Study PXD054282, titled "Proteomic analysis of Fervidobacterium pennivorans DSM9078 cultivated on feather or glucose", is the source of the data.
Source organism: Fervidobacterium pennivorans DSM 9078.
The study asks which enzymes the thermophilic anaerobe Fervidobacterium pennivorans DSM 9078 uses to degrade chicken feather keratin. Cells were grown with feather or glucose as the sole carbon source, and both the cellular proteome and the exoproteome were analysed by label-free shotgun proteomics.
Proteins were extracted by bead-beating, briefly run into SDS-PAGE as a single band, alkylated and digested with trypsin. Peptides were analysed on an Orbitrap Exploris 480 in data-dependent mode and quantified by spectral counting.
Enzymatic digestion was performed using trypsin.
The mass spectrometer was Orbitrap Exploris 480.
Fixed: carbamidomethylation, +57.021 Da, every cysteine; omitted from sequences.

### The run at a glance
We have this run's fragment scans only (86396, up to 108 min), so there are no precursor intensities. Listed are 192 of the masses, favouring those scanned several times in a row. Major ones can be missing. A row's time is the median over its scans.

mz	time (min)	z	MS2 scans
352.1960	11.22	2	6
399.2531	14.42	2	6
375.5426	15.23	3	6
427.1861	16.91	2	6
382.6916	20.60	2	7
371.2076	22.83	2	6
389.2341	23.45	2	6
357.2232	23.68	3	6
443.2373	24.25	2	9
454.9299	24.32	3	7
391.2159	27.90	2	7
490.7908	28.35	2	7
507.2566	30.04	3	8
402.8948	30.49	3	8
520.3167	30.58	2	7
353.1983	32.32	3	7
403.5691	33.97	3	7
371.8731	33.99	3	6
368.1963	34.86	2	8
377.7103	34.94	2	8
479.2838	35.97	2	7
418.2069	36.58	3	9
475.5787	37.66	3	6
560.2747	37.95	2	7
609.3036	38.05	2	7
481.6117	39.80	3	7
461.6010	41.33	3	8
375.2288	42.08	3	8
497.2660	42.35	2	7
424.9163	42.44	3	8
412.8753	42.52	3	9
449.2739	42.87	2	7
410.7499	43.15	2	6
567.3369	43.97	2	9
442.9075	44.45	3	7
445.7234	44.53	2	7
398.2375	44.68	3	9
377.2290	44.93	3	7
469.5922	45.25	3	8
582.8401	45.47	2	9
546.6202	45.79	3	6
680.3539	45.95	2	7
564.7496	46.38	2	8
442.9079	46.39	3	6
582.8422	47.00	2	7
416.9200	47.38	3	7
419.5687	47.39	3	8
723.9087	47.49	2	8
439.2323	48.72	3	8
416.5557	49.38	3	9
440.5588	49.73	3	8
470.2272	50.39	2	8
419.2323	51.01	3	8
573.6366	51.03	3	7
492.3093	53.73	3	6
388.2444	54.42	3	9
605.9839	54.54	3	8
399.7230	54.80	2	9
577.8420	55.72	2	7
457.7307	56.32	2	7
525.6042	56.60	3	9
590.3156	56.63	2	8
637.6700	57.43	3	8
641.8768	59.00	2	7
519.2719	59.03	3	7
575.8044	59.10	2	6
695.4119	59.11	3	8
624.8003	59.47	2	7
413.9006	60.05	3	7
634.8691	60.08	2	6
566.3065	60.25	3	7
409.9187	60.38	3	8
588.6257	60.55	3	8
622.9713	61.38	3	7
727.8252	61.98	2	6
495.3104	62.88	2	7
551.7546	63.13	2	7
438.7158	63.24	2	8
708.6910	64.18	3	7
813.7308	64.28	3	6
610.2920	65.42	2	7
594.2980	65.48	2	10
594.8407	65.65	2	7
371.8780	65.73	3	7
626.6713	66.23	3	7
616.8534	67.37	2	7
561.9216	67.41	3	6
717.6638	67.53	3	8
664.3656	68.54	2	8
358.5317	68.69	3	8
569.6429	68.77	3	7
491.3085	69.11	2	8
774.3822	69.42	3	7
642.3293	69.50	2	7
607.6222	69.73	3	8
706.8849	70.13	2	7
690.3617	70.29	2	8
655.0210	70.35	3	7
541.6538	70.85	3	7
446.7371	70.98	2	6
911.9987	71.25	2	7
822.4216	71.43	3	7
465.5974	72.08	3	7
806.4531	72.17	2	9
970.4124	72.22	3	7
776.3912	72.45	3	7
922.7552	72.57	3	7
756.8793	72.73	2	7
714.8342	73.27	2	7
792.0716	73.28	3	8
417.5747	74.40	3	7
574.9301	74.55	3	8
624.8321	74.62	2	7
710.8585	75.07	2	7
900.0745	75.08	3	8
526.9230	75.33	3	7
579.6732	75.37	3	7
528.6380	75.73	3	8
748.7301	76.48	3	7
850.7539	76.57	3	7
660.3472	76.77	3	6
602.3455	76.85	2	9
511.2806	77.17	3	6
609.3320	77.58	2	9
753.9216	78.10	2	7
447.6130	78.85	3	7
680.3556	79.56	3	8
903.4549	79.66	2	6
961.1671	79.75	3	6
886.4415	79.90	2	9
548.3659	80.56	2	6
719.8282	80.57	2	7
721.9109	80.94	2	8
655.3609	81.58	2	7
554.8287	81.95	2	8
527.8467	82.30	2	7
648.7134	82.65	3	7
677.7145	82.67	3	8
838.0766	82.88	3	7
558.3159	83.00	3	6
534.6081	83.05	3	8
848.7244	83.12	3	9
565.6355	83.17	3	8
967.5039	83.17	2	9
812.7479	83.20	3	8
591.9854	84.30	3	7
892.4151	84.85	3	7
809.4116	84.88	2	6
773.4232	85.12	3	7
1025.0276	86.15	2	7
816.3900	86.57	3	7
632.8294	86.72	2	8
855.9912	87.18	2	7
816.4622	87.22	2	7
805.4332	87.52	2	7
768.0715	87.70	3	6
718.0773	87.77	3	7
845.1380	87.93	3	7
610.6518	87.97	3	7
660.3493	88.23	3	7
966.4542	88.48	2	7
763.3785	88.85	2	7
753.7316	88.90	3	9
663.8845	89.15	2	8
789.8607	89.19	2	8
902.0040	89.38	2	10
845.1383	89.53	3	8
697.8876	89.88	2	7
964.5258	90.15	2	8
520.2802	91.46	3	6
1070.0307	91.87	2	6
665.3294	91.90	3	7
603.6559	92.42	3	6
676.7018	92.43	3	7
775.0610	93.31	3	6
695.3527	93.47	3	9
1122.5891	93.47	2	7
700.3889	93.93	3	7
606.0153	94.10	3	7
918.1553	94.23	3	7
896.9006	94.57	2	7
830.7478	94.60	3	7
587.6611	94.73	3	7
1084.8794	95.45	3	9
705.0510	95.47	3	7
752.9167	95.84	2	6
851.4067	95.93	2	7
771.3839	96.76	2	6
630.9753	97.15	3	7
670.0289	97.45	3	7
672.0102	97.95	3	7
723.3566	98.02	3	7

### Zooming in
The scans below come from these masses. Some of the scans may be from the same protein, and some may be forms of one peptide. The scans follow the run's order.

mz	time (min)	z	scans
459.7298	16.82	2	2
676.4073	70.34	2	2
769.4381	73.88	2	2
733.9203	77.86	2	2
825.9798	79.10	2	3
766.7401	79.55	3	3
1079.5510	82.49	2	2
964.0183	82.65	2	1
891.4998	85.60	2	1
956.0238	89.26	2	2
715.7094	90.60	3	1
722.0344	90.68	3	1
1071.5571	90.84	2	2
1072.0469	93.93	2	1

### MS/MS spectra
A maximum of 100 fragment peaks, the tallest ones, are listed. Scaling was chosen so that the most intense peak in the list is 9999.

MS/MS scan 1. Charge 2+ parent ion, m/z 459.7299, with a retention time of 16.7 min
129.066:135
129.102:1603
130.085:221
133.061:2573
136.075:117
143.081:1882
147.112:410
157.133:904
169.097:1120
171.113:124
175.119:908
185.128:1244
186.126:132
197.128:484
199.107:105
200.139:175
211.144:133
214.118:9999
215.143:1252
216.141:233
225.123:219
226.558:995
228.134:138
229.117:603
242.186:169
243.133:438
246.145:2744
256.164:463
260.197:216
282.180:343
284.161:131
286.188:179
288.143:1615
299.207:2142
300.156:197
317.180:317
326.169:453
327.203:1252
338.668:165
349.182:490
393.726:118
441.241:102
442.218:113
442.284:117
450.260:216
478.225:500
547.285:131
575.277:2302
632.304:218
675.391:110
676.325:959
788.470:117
Top candidate: EITPESSR, probability 99%
Source protein: L-lysine 2,3-aminomutase (Ferpe_0541, H9UAY6)
Peak assignments:
y1: 175.119
b2-H2O: 225.123
b2: 243.133
y5++: 288.143
b3-H2O: 326.169
y6++: 338.668
y3: 349.182
y4: 478.225
y5: 575.277
y6: 676.325

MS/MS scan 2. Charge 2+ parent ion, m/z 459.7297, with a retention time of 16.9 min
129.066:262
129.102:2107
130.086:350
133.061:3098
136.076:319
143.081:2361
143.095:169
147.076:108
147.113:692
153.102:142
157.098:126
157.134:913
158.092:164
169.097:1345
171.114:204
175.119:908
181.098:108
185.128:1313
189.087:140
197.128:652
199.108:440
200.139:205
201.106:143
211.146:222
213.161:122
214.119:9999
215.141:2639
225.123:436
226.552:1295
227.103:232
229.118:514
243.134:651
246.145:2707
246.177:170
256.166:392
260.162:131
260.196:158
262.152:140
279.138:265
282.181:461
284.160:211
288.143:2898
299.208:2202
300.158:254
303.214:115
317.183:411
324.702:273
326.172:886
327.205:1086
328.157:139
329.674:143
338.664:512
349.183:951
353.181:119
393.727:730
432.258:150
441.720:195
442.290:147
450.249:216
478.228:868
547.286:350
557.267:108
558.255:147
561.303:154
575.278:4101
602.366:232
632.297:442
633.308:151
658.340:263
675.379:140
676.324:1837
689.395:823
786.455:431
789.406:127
Same precursor as scan 1 and at about the same time. The peaks in common include scan 1's b2, y1, y3, y4, y5, y5++, y6 and y6++.
Top candidate: EITPESSR, probability 99%
Source protein: L-lysine 2,3-aminomutase (Ferpe_0541, H9UAY6)
Peak assignments:
y1-NH3: 158.092
y1: 175.119
a2: 215.141
b2-H2O: 225.123
b2: 243.134
y2: 262.152
y5-H2O++: 279.138
y5++: 288.143
b3-H2O: 326.172
y6++: 338.664
y3: 349.183
y4: 478.228
y5-H2O: 557.267
y5-NH3: 558.255
y5: 575.278
y6: 676.324
y7: 789.406

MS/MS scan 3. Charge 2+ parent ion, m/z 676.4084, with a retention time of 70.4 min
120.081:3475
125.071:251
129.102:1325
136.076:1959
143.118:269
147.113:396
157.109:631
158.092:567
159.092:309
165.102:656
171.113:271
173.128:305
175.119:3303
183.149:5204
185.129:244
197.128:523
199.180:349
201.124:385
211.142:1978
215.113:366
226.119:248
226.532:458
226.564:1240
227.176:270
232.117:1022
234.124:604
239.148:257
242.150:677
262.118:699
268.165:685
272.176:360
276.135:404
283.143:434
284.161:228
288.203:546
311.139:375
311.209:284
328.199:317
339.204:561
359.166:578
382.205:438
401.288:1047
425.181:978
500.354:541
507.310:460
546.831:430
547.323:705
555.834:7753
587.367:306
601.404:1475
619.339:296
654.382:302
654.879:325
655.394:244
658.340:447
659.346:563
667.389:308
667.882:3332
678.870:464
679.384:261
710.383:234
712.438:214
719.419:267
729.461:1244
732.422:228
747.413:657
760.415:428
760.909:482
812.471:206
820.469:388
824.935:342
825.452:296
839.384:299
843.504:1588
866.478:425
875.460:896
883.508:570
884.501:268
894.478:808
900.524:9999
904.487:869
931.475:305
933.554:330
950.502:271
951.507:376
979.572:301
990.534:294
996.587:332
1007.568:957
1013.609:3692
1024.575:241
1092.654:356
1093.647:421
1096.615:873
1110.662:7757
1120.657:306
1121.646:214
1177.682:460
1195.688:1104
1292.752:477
Top candidate: AGIPLGNQTVLLR, probability 99%
Source protein: L-lysine 2,3-aminomutase (Ferpe_0541, H9UAY6)
Peak assignments:
int(GI-CO): 143.118
y1-H2O: 157.109
y1-NH3: 158.092
int(GI): 171.113
int(TV-CO): 173.128
y1: 175.119
int(IP-CO): 183.149
int(LL-CO): 199.180
int(TV): 201.124
int(IP): 211.142
int(LL): 227.176
b3: 242.150
int(GIP): 268.165
y2: 288.203
a4: 311.209
b4: 339.204
int(PLGN): 382.205
y3: 401.288
y4: 500.354
y9++: 507.310
y10-H2O++: 546.831
y10-NH3++: 547.323
y10++: 555.834
y5: 601.404
y6-NH3: 712.438
y6: 729.461
y7: 843.504
y8-NH3: 883.508
y8: 900.524
y9-NH3: 996.587
y9: 1013.609
y10-H2O: 1092.654
y10-NH3: 1093.647
y10: 1110.662
b12: 1177.682

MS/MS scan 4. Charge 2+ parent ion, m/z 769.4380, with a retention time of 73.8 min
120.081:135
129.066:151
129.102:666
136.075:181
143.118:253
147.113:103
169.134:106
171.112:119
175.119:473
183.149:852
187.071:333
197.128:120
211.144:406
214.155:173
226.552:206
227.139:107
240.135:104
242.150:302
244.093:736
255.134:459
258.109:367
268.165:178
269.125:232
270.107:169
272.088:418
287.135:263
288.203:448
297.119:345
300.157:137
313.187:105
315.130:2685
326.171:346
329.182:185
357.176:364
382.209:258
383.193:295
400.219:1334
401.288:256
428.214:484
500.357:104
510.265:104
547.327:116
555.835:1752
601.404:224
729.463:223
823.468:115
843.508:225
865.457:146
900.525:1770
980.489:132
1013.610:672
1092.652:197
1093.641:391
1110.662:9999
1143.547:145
Relative to scan 3, this peptide measures about 186.06 Da heavier. Shared peaks include that scan's y4, y5, y6, y7, y8, y9, y10 and y10++. Moved by the same mass: scan 3's b3 to 428.214 (b5 here).
Top candidate: ADAGIPLGNQTVLLR, probability 99%
Source protein: L-lysine 2,3-aminomutase (Ferpe_0541, H9UAY6)
Peak assignments:
int(AG): 129.066
int(GI-CO): 143.118
int(GI): 171.112
y1: 175.119
int(IP-CO): 183.149
b2: 187.071
int(IP): 211.144
int(AGI): 242.150
int(DAG): 244.093
b3: 258.109
int(GIP): 268.165
a4: 287.135
y2: 288.203
b4-H2O: 297.119
b4: 315.130
int(QTV): 329.182
int(DAGI): 357.176
int(PLGN): 382.209
a5: 400.219
y3: 401.288
b5: 428.214
y4: 500.357
int(PLGNQ): 510.265
y10-NH3++: 547.327
y10++: 555.835
y5: 601.404
y6: 729.463
y7: 843.508
y8: 900.525
y9: 1013.610
y10-H2O: 1092.652
y10-NH3: 1093.641
y10: 1110.662

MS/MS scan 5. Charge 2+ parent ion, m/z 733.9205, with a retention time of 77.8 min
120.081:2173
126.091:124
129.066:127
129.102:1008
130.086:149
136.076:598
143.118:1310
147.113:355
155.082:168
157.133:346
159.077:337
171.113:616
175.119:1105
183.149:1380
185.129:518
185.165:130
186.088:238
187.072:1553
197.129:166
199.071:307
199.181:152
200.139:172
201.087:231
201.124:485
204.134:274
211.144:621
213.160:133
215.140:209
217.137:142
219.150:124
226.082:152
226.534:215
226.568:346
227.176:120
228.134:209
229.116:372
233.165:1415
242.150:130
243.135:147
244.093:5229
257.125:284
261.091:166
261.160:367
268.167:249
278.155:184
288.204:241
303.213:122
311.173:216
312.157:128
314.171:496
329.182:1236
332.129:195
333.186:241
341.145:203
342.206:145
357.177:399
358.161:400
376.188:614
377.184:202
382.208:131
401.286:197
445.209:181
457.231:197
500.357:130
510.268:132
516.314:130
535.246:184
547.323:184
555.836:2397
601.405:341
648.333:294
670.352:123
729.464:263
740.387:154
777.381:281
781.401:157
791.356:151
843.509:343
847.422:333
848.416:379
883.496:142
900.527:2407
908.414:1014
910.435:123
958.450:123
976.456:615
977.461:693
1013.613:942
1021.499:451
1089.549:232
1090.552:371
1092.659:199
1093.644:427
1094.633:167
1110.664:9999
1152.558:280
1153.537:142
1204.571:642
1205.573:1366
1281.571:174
Against scan 4, the neutral mass is about 71.04 Da lighter. The peaks in common include that scan's y4, y5, y6, y7, y8, y9, y10 and y10++. Shifted by that mass: scan 4's b3 to 187.072 (b2 here), b4 to 244.093 (b3 here), b5 to 357.177 (b4 here).
Top candidate: DAGIPLGNQTVLLR, probability 99%
Source protein: L-lysine 2,3-aminomutase (Ferpe_0541, H9UAY6)
Peak assignments:
int(AG): 129.066
int(GI-CO): 143.118
a2: 159.077
int(GI): 171.113
y1: 175.119
int(IP-CO): 183.149
int(VL-CO): 185.165
b2: 187.072
int(LL-CO): 199.181
int(TV): 201.124
int(IP): 211.144
int(VL): 213.160
b3-H2O: 226.082
int(LL): 227.176
int(AGI): 242.150
b3: 244.093
int(GIP): 268.167
y2: 288.204
a4: 329.182
b4: 357.177
int(PLGN): 382.208
y3: 401.286
y4: 500.357
int(PLGNQ): 510.268
y10-NH3++: 547.323
y10++: 555.836
y5: 601.405
y6: 729.464
y7: 843.509
y8-NH3: 883.496
y8: 900.527
y9: 1013.613
y10-H2O: 1092.659
y10-NH3: 1093.644
y10: 1110.664

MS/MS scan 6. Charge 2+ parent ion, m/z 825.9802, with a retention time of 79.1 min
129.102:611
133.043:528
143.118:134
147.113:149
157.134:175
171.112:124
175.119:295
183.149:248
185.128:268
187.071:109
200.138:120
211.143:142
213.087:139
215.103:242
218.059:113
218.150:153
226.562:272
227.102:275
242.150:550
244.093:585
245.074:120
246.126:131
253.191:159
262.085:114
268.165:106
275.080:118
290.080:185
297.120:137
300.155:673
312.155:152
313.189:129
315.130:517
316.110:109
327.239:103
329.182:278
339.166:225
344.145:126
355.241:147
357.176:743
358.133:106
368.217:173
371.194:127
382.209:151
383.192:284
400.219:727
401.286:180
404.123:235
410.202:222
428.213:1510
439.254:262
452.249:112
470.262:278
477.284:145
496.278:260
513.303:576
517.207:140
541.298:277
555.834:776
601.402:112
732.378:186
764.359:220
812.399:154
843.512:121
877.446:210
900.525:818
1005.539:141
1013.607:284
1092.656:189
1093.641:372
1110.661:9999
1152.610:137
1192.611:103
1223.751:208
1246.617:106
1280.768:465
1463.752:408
Compared with scan 4, the neutral mass is about 113.08 Da heavier. The peaks in common include that scan's y1, y3, y5, y7, y8, y9, y10 and y10++. Moved by the same mass: that scan's b2 to 300.155 (b3 here), b3 to 371.194 (b4 here), b4 to 428.213 (b5 here), b5 to 541.298 (b6 here).
Top candidate: LADAGIPLGNQTVLLR, probability 99%
Source protein: L-lysine 2,3-aminomutase (Ferpe_0541, H9UAY6)
Peak assignments:
int(GI-CO): 143.118
a2: 157.134
int(GI): 171.112
y1: 175.119
int(IP-CO): 183.149
b2: 185.128
int(AD): 187.071
int(IP): 211.143
int(AGI): 242.150
int(DAG): 244.093
int(GIP): 268.165
b3: 300.155
int(ADAG): 315.130
int(QTV): 329.182
int(DAGI): 357.176
b4: 371.194
int(PLGN): 382.209
a5: 400.219
y3: 401.286
b5-H2O: 410.202
b5: 428.213
a6: 513.303
b6: 541.298
y10++: 555.834
y5: 601.402
y7: 843.512
y8: 900.525
y9: 1013.607
y10-H2O: 1092.656
y10-NH3: 1093.641
y10: 1110.661
y11: 1223.751
y12: 1280.768

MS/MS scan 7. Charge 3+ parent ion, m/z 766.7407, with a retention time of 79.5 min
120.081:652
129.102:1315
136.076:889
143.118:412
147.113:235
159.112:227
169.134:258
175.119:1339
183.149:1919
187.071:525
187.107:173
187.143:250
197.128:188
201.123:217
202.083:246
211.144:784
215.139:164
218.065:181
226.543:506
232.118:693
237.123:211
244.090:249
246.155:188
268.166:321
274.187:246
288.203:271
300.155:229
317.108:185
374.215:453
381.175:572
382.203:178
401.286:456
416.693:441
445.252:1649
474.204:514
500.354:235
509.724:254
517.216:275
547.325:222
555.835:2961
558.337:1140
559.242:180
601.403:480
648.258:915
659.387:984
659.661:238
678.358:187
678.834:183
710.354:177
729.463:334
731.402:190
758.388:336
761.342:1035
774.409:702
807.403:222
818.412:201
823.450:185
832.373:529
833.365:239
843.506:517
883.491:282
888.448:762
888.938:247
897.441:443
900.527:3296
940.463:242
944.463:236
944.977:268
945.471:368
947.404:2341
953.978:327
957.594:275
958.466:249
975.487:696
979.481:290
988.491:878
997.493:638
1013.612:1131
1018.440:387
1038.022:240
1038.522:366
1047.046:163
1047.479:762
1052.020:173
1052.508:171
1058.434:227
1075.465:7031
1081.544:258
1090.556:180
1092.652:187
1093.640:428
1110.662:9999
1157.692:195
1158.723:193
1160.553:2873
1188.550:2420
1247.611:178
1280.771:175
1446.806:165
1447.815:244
Relative to scan 6, this peptide measures about 647.25 Da heavier. Recurring here: that scan's y3, y5, y7, y8, y9, y10, y10++ and y12. Shifted by that mass: scan 6's b2 to 832.373 (b7 here), b3 to 947.404 (b8 here), b4 to 1018.440 (b9 here), b5 to 1075.465 (b10 here), b6 to 1188.550 (b11 here).
Top candidate: RACEMLADAGIPLGNQTVLLR, probability 99%
Source protein: L-lysine 2,3-aminomutase (Ferpe_0541, H9UAY6)
Peak assignments:
y1: 175.119
int(IP-CO): 183.149
int(AD): 187.071
int(TV): 201.123
int(IP): 211.144
int(DAG): 244.090
int(GIP): 268.166
y2: 288.203
int(LAD): 300.155
b6++: 381.175
y3: 401.286
b7++: 416.693
b8++: 474.204
y4: 500.354
b9++: 509.724
b4: 517.216
y10-NH3++: 547.325
y10++: 555.835
y5: 601.403
b5: 648.258
y6: 729.463
b6: 761.342
b7: 832.373
y7: 843.506
y8-NH3: 883.491
y8: 900.527
b18-H2O++: 940.463
b8: 947.404
b19-NH3++: 997.493
y9: 1013.612
b9: 1018.440
b10-NH3: 1058.434
b10: 1075.465
y10-H2O: 1092.652
y10-NH3: 1093.640
y10: 1110.662
a11: 1160.553
b11: 1188.550
y12: 1280.771

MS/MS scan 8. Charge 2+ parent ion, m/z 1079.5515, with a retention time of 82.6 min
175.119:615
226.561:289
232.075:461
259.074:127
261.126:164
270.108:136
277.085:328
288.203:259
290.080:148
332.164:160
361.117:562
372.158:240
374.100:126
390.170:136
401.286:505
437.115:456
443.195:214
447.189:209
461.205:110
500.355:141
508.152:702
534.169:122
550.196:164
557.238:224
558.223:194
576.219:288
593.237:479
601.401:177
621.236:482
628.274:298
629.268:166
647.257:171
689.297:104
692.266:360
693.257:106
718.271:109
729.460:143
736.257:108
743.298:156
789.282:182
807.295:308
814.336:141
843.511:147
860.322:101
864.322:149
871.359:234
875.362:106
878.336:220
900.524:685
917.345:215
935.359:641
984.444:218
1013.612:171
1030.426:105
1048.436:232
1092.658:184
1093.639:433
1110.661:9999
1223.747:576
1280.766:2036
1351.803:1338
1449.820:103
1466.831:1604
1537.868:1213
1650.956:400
Compared with scan 7, the neutral mass is about 140.11 Da lighter. The peaks in common include scan 7's y4, y5, y6, y7, y8, y9, y10 and y12. Shifted by that mass: that scan's b5 to 508.152 (b4 here), b6 to 621.236 (b5 here), b8 to 807.295 (b7 here), b9 to 878.336 (b8 here), b10 to 935.359 (b9 here).
Top candidate: ACEM[+15.9949]LADAGIPLGNQTVLLR, probability 99%
Source protein: L-lysine 2,3-aminomutase (Ferpe_0541, H9UAY6)
Peak assignments:
y1: 175.119
b2: 232.075
int(EM[+15.9949]-H2O): 259.074
int(M[+15.9949]L): 261.126
int(EM[+15.9949]): 277.085
y2: 288.203
int(CE): 290.080
int(M[+15.9949]LA): 332.164
b3: 361.117
int(EM[+15.9949]L-H2O): 372.158
int(EM[+15.9949]L): 390.170
y3: 401.286
int(CEM[+15.9949]): 437.115
int(M[+15.9949]LAD): 447.189
int(EM[+15.9949]LA): 461.205
y4: 500.355
b4: 508.152
int(CEM[+15.9949]L): 550.196
b5-CH4SO: 557.238
a5: 593.237
y5: 601.401
b5: 621.236
b6-CH4SO: 628.274
y6: 729.460
b7-CH4SO: 743.298
b7-H2O: 789.282
b7: 807.295
b8-CH4SO: 814.336
y7: 843.511
b8-H2O: 860.322
b9-CH4SO: 871.359
b8: 878.336
y8: 900.524
b9-H2O: 917.345
b9: 935.359
b10-CH4SO: 984.444
y9: 1013.612
b10-H2O: 1030.426
b10: 1048.436
y10-H2O: 1092.658
y10-NH3: 1093.639
y10: 1110.661
y11: 1223.747
y12: 1280.766
y13: 1351.803
y14: 1466.831
y15: 1537.868
y16: 1650.956

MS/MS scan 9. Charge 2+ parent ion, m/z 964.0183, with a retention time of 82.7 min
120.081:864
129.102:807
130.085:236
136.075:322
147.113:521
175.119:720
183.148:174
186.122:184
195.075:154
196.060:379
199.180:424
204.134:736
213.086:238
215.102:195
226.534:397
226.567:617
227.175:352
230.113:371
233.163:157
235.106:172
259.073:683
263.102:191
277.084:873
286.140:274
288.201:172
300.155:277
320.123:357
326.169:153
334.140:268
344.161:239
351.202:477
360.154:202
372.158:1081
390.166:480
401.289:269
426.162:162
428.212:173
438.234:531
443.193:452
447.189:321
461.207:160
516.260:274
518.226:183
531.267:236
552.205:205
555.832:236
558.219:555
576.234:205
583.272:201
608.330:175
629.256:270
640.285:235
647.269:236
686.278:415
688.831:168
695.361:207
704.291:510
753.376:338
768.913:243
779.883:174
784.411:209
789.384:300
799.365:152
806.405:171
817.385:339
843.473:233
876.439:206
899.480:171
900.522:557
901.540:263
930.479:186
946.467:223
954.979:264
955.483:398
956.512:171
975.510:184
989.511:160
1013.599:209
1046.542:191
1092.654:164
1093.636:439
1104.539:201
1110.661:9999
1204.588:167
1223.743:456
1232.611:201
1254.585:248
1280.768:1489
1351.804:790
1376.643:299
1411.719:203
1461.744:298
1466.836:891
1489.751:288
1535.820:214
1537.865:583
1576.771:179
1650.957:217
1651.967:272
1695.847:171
Against scan 8, this peptide measures about 231.07 Da lighter. Shared peaks include scan 8's y9, y10, y11, y12, y13, y14, y15 and y16. Shifted by that mass: that scan's b4 to 277.084 (b2 here), b5 to 390.166 (b3 here), b7 to 576.234 (b5 here), b8 to 647.269 (b6 here), b9 to 704.291 (b7 here).
Top candidate: EM[+15.9949]LADAGIPLGNQTVLLR, probability 99%
Source protein: L-lysine 2,3-aminomutase (Ferpe_0541, H9UAY6)
Peak assignments:
y1: 175.119
int(LL-CO): 199.180
b2-CH4SO: 213.086
int(LL): 227.175
int(QT): 230.113
b2-H2O: 259.073
b2: 277.084
y2: 288.201
int(LAD): 300.155
b3-CH4SO: 326.169
b3-H2O: 372.158
b3: 390.166
y3: 401.289
b4-H2O: 443.193
int(M[+15.9949]LAD): 447.189
b4: 461.207
y10++: 555.832
b5-H2O: 558.219
b5: 576.234
b6-CH4SO: 583.272
b6-H2O: 629.256
b6: 647.269
b7-H2O: 686.278
b7: 704.291
b8-CH4SO: 753.376
a8: 789.384
b8-H2O: 799.365
b8: 817.385
y8: 900.522
y9: 1013.599
y10-H2O: 1092.654
y10-NH3: 1093.636
y10: 1110.661
y11: 1223.743
y12: 1280.768
y13: 1351.804
y14: 1466.836
y15: 1537.865
y16: 1650.957
y16 M+1: 1651.967

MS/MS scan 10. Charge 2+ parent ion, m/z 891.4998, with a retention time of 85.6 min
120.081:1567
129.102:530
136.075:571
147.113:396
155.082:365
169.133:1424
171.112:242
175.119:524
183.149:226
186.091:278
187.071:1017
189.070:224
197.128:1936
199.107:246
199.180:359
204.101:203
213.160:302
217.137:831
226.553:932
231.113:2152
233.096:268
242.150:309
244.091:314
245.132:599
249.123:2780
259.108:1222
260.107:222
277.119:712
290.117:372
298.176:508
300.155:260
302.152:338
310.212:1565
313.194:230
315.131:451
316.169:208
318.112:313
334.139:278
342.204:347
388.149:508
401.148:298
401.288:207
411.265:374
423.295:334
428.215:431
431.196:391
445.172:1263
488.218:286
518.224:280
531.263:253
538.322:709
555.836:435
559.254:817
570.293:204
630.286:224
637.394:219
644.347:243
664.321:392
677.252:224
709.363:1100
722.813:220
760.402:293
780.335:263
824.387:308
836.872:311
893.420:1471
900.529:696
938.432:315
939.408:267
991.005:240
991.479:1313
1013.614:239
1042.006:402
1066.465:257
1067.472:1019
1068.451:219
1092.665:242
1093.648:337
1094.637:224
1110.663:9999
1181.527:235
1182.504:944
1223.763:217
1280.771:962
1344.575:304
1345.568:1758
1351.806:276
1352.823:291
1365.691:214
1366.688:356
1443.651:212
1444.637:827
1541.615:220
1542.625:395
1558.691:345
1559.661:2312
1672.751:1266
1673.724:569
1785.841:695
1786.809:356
Compared with scan 6, the neutral mass is about 131.04 Da heavier. Recurring here: scan 6's y1, y3, y8, y9, y10, y10++ and y12. Moved by the same mass: scan 6's b2 to 316.169 (b3 here), b3 to 431.196 (b4 here), b5 to 559.254 (b6 here).
Top candidate: MLADAGIPLGNQTVLLR, probability 99%
Source protein: L-lysine 2,3-aminomutase (Ferpe_0541, H9UAY6)
Peak assignments:
y1: 175.119
a2: 217.137
int(AGI): 242.150
int(DAG): 244.091
b2: 245.132
int(LAD): 300.155
int(ADAG): 315.131
b3: 316.169
y3: 401.288
b4: 431.196
a6: 531.263
y10++: 555.836
b6: 559.254
y8: 900.529
y9: 1013.614
y10: 1110.663
y12: 1280.771
y13: 1351.806

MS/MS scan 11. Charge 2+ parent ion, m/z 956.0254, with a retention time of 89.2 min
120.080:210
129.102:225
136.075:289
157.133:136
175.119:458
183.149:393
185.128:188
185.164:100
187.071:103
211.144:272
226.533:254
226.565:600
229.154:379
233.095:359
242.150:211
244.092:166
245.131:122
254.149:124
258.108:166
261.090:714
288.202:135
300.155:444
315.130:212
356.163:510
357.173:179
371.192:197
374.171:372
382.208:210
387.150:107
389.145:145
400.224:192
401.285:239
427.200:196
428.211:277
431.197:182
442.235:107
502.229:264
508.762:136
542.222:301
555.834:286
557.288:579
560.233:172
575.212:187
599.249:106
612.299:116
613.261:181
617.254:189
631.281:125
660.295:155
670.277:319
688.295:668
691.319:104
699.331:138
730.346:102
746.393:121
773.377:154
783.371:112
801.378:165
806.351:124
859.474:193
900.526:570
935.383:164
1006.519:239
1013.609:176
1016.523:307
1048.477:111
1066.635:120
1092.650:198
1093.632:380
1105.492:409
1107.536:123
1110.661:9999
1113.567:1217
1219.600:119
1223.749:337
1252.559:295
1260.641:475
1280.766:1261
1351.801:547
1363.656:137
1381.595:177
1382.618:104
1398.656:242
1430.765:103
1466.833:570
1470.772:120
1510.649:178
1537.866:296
Compared with scan 9, this peptide measures about 15.99 Da lighter. Shared peaks include scan 9's y9, y10, y10++, y11, y12, y13, y14 and y15. Shifted by that mass: that scan's b3 to 374.171, b7 to 688.295.
Top candidate: EMLADAGIPLGNQTVLLR, probability 99%
Source protein: L-lysine 2,3-aminomutase (Ferpe_0541, H9UAY6)
Peak assignments:
int(LA-CO): 157.133
y1: 175.119
int(IP-CO): 183.149
int(LA): 185.128
int(AD): 187.071
int(IP): 211.144
a2: 233.095
int(AGI): 242.150
int(DAG): 244.092
int(ML): 245.131
int(ADA): 258.108
b2: 261.090
y2: 288.202
int(LAD): 300.155
int(ADAG): 315.130
b3-H2O: 356.163
int(LADA): 371.192
b3: 374.171
int(PLGN): 382.208
y3: 401.285
b4-H2O: 427.200
int(MLAD): 431.197
b5-H2O: 542.222
y10++: 555.834
b5: 560.233
b6-H2O: 613.261
b7: 688.295
b8-H2O: 783.371
b8: 801.378
y8: 900.526
y9: 1013.609
y10-H2O: 1092.650
y10-NH3: 1093.632
y10: 1110.661
y11: 1223.749
y12: 1280.766
y13: 1351.801
y14: 1466.833
y15: 1537.866

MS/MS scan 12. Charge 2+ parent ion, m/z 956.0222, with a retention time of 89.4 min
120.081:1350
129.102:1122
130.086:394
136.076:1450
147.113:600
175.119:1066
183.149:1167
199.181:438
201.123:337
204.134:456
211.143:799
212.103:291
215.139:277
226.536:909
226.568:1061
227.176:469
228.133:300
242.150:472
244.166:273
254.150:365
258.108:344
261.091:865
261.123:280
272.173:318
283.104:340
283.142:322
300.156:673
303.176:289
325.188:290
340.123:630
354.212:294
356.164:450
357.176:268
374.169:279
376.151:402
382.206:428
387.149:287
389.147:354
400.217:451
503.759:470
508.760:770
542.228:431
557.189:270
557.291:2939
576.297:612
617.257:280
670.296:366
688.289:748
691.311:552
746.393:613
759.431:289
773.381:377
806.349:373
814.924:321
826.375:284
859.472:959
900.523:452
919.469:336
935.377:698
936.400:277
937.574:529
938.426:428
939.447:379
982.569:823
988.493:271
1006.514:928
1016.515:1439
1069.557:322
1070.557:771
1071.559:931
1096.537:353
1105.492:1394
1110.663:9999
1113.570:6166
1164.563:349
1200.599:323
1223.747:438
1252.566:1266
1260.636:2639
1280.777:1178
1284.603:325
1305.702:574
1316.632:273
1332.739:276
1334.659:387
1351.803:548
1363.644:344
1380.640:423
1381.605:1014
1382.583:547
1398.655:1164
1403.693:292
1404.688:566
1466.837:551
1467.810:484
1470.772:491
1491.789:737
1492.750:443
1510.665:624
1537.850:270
Same precursor as scan 11 and at about the same time. Recurring here: that scan's y1, y8, y10, y11, y12, y13, y14 and y15.
Top candidate: EMLADAGIPLGNQTVLLR, probability 99%
Source protein: L-lysine 2,3-aminomutase (Ferpe_0541, H9UAY6)
Peak assignments:
y1: 175.119
int(AGI): 242.150
int(ADA): 258.108
b2: 261.091
int(LAD): 300.156
b3-H2O: 356.164
int(DAGI): 357.176
b3: 374.169
int(PLGN): 382.206
b5-H2O: 542.228
b7-H2O: 670.296
b7: 688.289
y8: 900.523
y10: 1110.663
b12-H2O: 1164.563
y11: 1223.747
y12: 1280.777
y13: 1351.803
y14: 1466.837
b15-H2O: 1492.750
y15: 1537.850

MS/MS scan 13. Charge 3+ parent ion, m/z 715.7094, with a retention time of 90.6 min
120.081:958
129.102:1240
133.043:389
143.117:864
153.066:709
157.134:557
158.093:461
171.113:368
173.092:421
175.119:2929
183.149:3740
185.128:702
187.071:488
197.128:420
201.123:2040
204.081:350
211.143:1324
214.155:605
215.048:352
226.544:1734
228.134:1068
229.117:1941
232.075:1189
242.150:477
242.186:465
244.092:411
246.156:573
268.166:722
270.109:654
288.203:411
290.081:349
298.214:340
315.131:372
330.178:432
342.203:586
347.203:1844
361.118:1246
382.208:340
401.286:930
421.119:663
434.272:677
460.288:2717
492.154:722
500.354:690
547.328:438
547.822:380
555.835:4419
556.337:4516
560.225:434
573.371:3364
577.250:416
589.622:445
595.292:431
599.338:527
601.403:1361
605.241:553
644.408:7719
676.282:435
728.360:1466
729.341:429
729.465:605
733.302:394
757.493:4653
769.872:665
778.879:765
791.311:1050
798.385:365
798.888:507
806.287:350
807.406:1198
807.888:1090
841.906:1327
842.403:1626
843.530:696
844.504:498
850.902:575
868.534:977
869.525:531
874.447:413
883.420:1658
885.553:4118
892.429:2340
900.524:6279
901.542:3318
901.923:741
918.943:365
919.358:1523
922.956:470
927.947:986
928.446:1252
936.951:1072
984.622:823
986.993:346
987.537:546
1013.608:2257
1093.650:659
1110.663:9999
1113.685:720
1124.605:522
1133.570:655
Top candidate: ACEMLADAGIPLGNQTVLLR selected as M+3, probability 99%
Source protein: L-lysine 2,3-aminomutase (Ferpe_0541, H9UAY6)
Peak assignments:
imm C(cam): 133.043
y1-NH3: 158.093
y1: 175.119
a2: 204.081
b2: 232.075
int(AGI): 242.150
int(DAG): 244.092
int(GIP): 268.166
y2: 288.203
int(ADAG): 315.131
b3: 361.118
int(PLGN): 382.208
y3: 401.286
int(CEM): 421.119
b4: 492.154
y4: 500.354
y10-NH3++: 547.328
y10++: 555.835
y10++ M+1: 556.337
a5: 577.250
y5: 601.403
b5: 605.241
b6: 676.282
y6: 729.465
b7: 791.311
y8: 900.524
b9: 919.358
y9: 1013.608
y10-NH3: 1093.650
y10: 1110.663

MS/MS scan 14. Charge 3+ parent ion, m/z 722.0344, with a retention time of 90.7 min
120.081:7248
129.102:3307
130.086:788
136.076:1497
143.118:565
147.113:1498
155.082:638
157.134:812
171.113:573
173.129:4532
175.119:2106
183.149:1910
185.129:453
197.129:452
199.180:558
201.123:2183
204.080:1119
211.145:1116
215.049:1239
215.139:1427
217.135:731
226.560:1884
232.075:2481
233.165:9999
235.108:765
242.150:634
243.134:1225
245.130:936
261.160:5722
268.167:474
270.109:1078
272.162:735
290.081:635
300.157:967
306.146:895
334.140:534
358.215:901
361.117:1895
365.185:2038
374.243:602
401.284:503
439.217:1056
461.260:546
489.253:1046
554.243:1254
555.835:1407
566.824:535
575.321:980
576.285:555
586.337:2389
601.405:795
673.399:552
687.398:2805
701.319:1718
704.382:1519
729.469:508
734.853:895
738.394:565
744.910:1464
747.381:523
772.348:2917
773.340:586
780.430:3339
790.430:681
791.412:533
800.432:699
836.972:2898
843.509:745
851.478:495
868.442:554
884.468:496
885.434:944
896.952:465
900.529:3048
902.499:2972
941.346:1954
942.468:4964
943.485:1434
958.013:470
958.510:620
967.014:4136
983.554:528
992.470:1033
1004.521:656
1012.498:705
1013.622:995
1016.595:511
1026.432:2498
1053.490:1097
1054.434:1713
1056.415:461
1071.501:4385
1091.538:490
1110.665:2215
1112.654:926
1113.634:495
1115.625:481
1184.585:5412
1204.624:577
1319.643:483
Against scan 8, this peptide measures about 5.99 Da heavier. The peaks in common include scan 8's y1, y3, y5, y6, y7, y8, y9 and y10. Moved by the same mass: that scan's b9 to 941.346, b10 to 1054.434.
Top candidate: ACEMLADAGIPLGNQTVLLR, carrying a sodium ion in place of a proton (+21.982 Da) at an undetermined site, probability 90%
Source protein: L-lysine 2,3-aminomutase (Ferpe_0541, H9UAY6)
Peak assignments:
y1: 175.119
a2: 204.080
b2: 232.075
int(AGI): 242.150
int(GIP): 268.167
b3: 361.117
y3: 401.284
y10++: 555.835
y5: 601.405
y6: 729.469
y14++: 744.910
y15++: 780.430
y16++: 836.972
y7: 843.509
y8: 900.529
y17++: 902.499
b9: 941.346
y18-H2O++: 958.013
y18-NH3++: 958.510
y18++: 967.014
y9: 1013.622
a10: 1026.432
b10: 1054.434
y10: 1110.665

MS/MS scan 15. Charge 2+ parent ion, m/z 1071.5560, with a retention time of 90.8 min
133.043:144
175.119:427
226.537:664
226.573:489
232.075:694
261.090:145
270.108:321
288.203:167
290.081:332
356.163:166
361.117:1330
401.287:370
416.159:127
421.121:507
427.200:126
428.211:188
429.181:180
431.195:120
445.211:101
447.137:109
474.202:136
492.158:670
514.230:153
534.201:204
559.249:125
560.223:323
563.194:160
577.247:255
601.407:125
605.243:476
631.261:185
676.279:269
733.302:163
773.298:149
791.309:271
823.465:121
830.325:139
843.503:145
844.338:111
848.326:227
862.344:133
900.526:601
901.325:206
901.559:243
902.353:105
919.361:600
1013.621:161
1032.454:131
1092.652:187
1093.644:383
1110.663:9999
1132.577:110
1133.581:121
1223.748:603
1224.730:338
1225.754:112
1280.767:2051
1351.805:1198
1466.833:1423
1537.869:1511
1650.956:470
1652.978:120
Against scan 8, the neutral mass is about 15.99 Da lighter. Shared peaks include scan 8's y8, y10, y11, y12, y13, y14, y15 and y16. Shifted by that mass: that scan's b4 to 492.158, b5 to 605.243, b7 to 791.309, b8 to 862.344, b9 to 919.361.
Top candidate: ACEMLADAGIPLGNQTVLLR, probability 99%
Source protein: L-lysine 2,3-aminomutase (Ferpe_0541, H9UAY6)
Peak assignments:
imm C(cam): 133.043
y1: 175.119
b2: 232.075
int(EM): 261.090
y2: 288.203
int(CE): 290.081
b3: 361.117
y3: 401.287
int(CEM): 421.121
int(MLAD): 431.195
int(EMLA): 445.211
b4: 492.158
a5: 577.247
y5: 601.407
b5: 605.243
b6: 676.279
b7-H2O: 773.298
b7: 791.309
y7: 843.503
b8-H2O: 844.338
b8: 862.344
y8: 900.526
b9: 919.361
b10: 1032.454
y10-H2O: 1092.652
y10-NH3: 1093.644
y10: 1110.663
y11: 1223.748
y12: 1280.767
y13: 1351.805
y14: 1466.833
y15: 1537.869
y16: 1650.956

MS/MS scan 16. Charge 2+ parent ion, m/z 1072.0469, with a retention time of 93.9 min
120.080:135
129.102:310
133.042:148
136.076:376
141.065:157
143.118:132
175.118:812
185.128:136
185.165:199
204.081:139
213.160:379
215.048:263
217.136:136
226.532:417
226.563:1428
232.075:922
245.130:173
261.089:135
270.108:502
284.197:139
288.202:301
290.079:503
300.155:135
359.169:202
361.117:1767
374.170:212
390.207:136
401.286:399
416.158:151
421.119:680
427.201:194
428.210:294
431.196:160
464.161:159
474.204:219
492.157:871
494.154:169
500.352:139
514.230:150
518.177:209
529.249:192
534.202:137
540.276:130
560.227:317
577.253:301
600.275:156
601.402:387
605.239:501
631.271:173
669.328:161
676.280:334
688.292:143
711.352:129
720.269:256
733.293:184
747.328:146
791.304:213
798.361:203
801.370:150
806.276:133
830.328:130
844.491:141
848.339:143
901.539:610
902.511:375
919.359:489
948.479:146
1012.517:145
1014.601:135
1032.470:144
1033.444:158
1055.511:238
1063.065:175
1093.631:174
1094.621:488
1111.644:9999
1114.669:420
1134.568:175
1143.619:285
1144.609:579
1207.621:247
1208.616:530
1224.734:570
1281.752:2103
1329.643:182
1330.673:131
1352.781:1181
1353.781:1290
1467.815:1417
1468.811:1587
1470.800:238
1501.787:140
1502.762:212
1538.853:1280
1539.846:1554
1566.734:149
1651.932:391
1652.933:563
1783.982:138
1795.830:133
Relative to scan 15, the neutral mass is about 0.98 Da heavier. Shared peaks include scan 15's b5, b6, b7, b9, y1, y2, y3 and y5. Moved by the same mass: scan 15's y7 to 844.491, y10 to 1111.644, y11 to 1224.734, y12 to 1281.752, y13 to 1352.781.
Top candidate: ACEMLADAGIPLGNQ[+0.9840]TVLLR, probability 55% / ACEMLADAGIPLGN[+0.9840]QTVLLR, probability 40%
The peaks do not settle the modification site.
Source protein: L-lysine 2,3-aminomutase (Ferpe_0541, H9UAY6)
Peak assignments for the leading candidate:
imm C(cam): 133.042
y1: 175.118
int(LA): 185.128
int(VL-CO): 185.165
a2: 204.081
int(VL): 213.160
int(ML-CO): 217.136
b2: 232.075
int(ML): 245.130
int(EM): 261.089
y2: 288.202
int(CE): 290.079
int(LAD): 300.155
b3: 361.117
y3: 401.286
int(CEM): 421.119
int(MLAD): 431.196
a4: 464.161
b4: 492.157
y4: 500.352
int(CEML): 534.202
y5: 601.402
b5: 605.239
b6: 676.280
b7: 791.304
y7: 844.491
b9: 919.359
y9: 1014.601
y10-H2O: 1093.631
y10-NH3: 1094.621
y10: 1111.644
y11: 1224.734
y12: 1281.752
y13: 1352.781
y13 M+1: 1353.781
y14: 1467.815
y14 M+1: 1468.811
y15: 1538.853
y15 M+1: 1539.846
y16: 1651.932
y16 M+1: 1652.933

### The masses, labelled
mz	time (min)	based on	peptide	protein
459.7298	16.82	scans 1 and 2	EITPESSR	L-lysine 2,3-aminomutase (H9UAY6)
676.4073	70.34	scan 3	AGIPLGNQTVLLR	L-lysine 2,3-aminomutase (H9UAY6)
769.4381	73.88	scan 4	ADAGIPLGNQTVLLR	L-lysine 2,3-aminomutase (H9UAY6)
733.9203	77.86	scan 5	DAGIPLGNQTVLLR	L-lysine 2,3-aminomutase (H9UAY6)
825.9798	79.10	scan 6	LADAGIPLGNQTVLLR	L-lysine 2,3-aminomutase (H9UAY6)
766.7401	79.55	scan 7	RACEMLADAGIPLGNQTVLLR	L-lysine 2,3-aminomutase (H9UAY6)
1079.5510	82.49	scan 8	ACEM[+15.9949]LADAGIPLGNQTVLLR	L-lysine 2,3-aminomutase (H9UAY6)
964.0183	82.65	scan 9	EM[+15.9949]LADAGIPLGNQTVLLR	L-lysine 2,3-aminomutase (H9UAY6)
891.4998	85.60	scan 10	MLADAGIPLGNQTVLLR	L-lysine 2,3-aminomutase (H9UAY6)
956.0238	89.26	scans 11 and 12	EMLADAGIPLGNQTVLLR	L-lysine 2,3-aminomutase (H9UAY6)
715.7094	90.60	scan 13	ACEMLADAGIPLGNQTVLLR selected as M+3	L-lysine 2,3-aminomutase (H9UAY6)
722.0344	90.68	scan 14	ACEMLADAGIPLGNQTVLLR with a sodium ion in place of a proton (+21.982 Da) (unlocalised)	L-lysine 2,3-aminomutase (H9UAY6)
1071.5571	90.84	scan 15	ACEMLADAGIPLGNQTVLLR	L-lysine 2,3-aminomutase (H9UAY6)
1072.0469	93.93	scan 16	ACEMLADAGIPLGNQ[+0.9840]TVLLR (site uncertain)	L-lysine 2,3-aminomutase (H9UAY6)

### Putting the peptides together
- Scans 1, 2, 3, 4, 5, 6, 7, 8, 9, 10, 11, 12, 13, 14, 15 and 16: 9 peptides of L-lysine 2,3-aminomutase (Ferpe_0541, H9UAY6). These scans cover residues 238-265 of its 427 residues.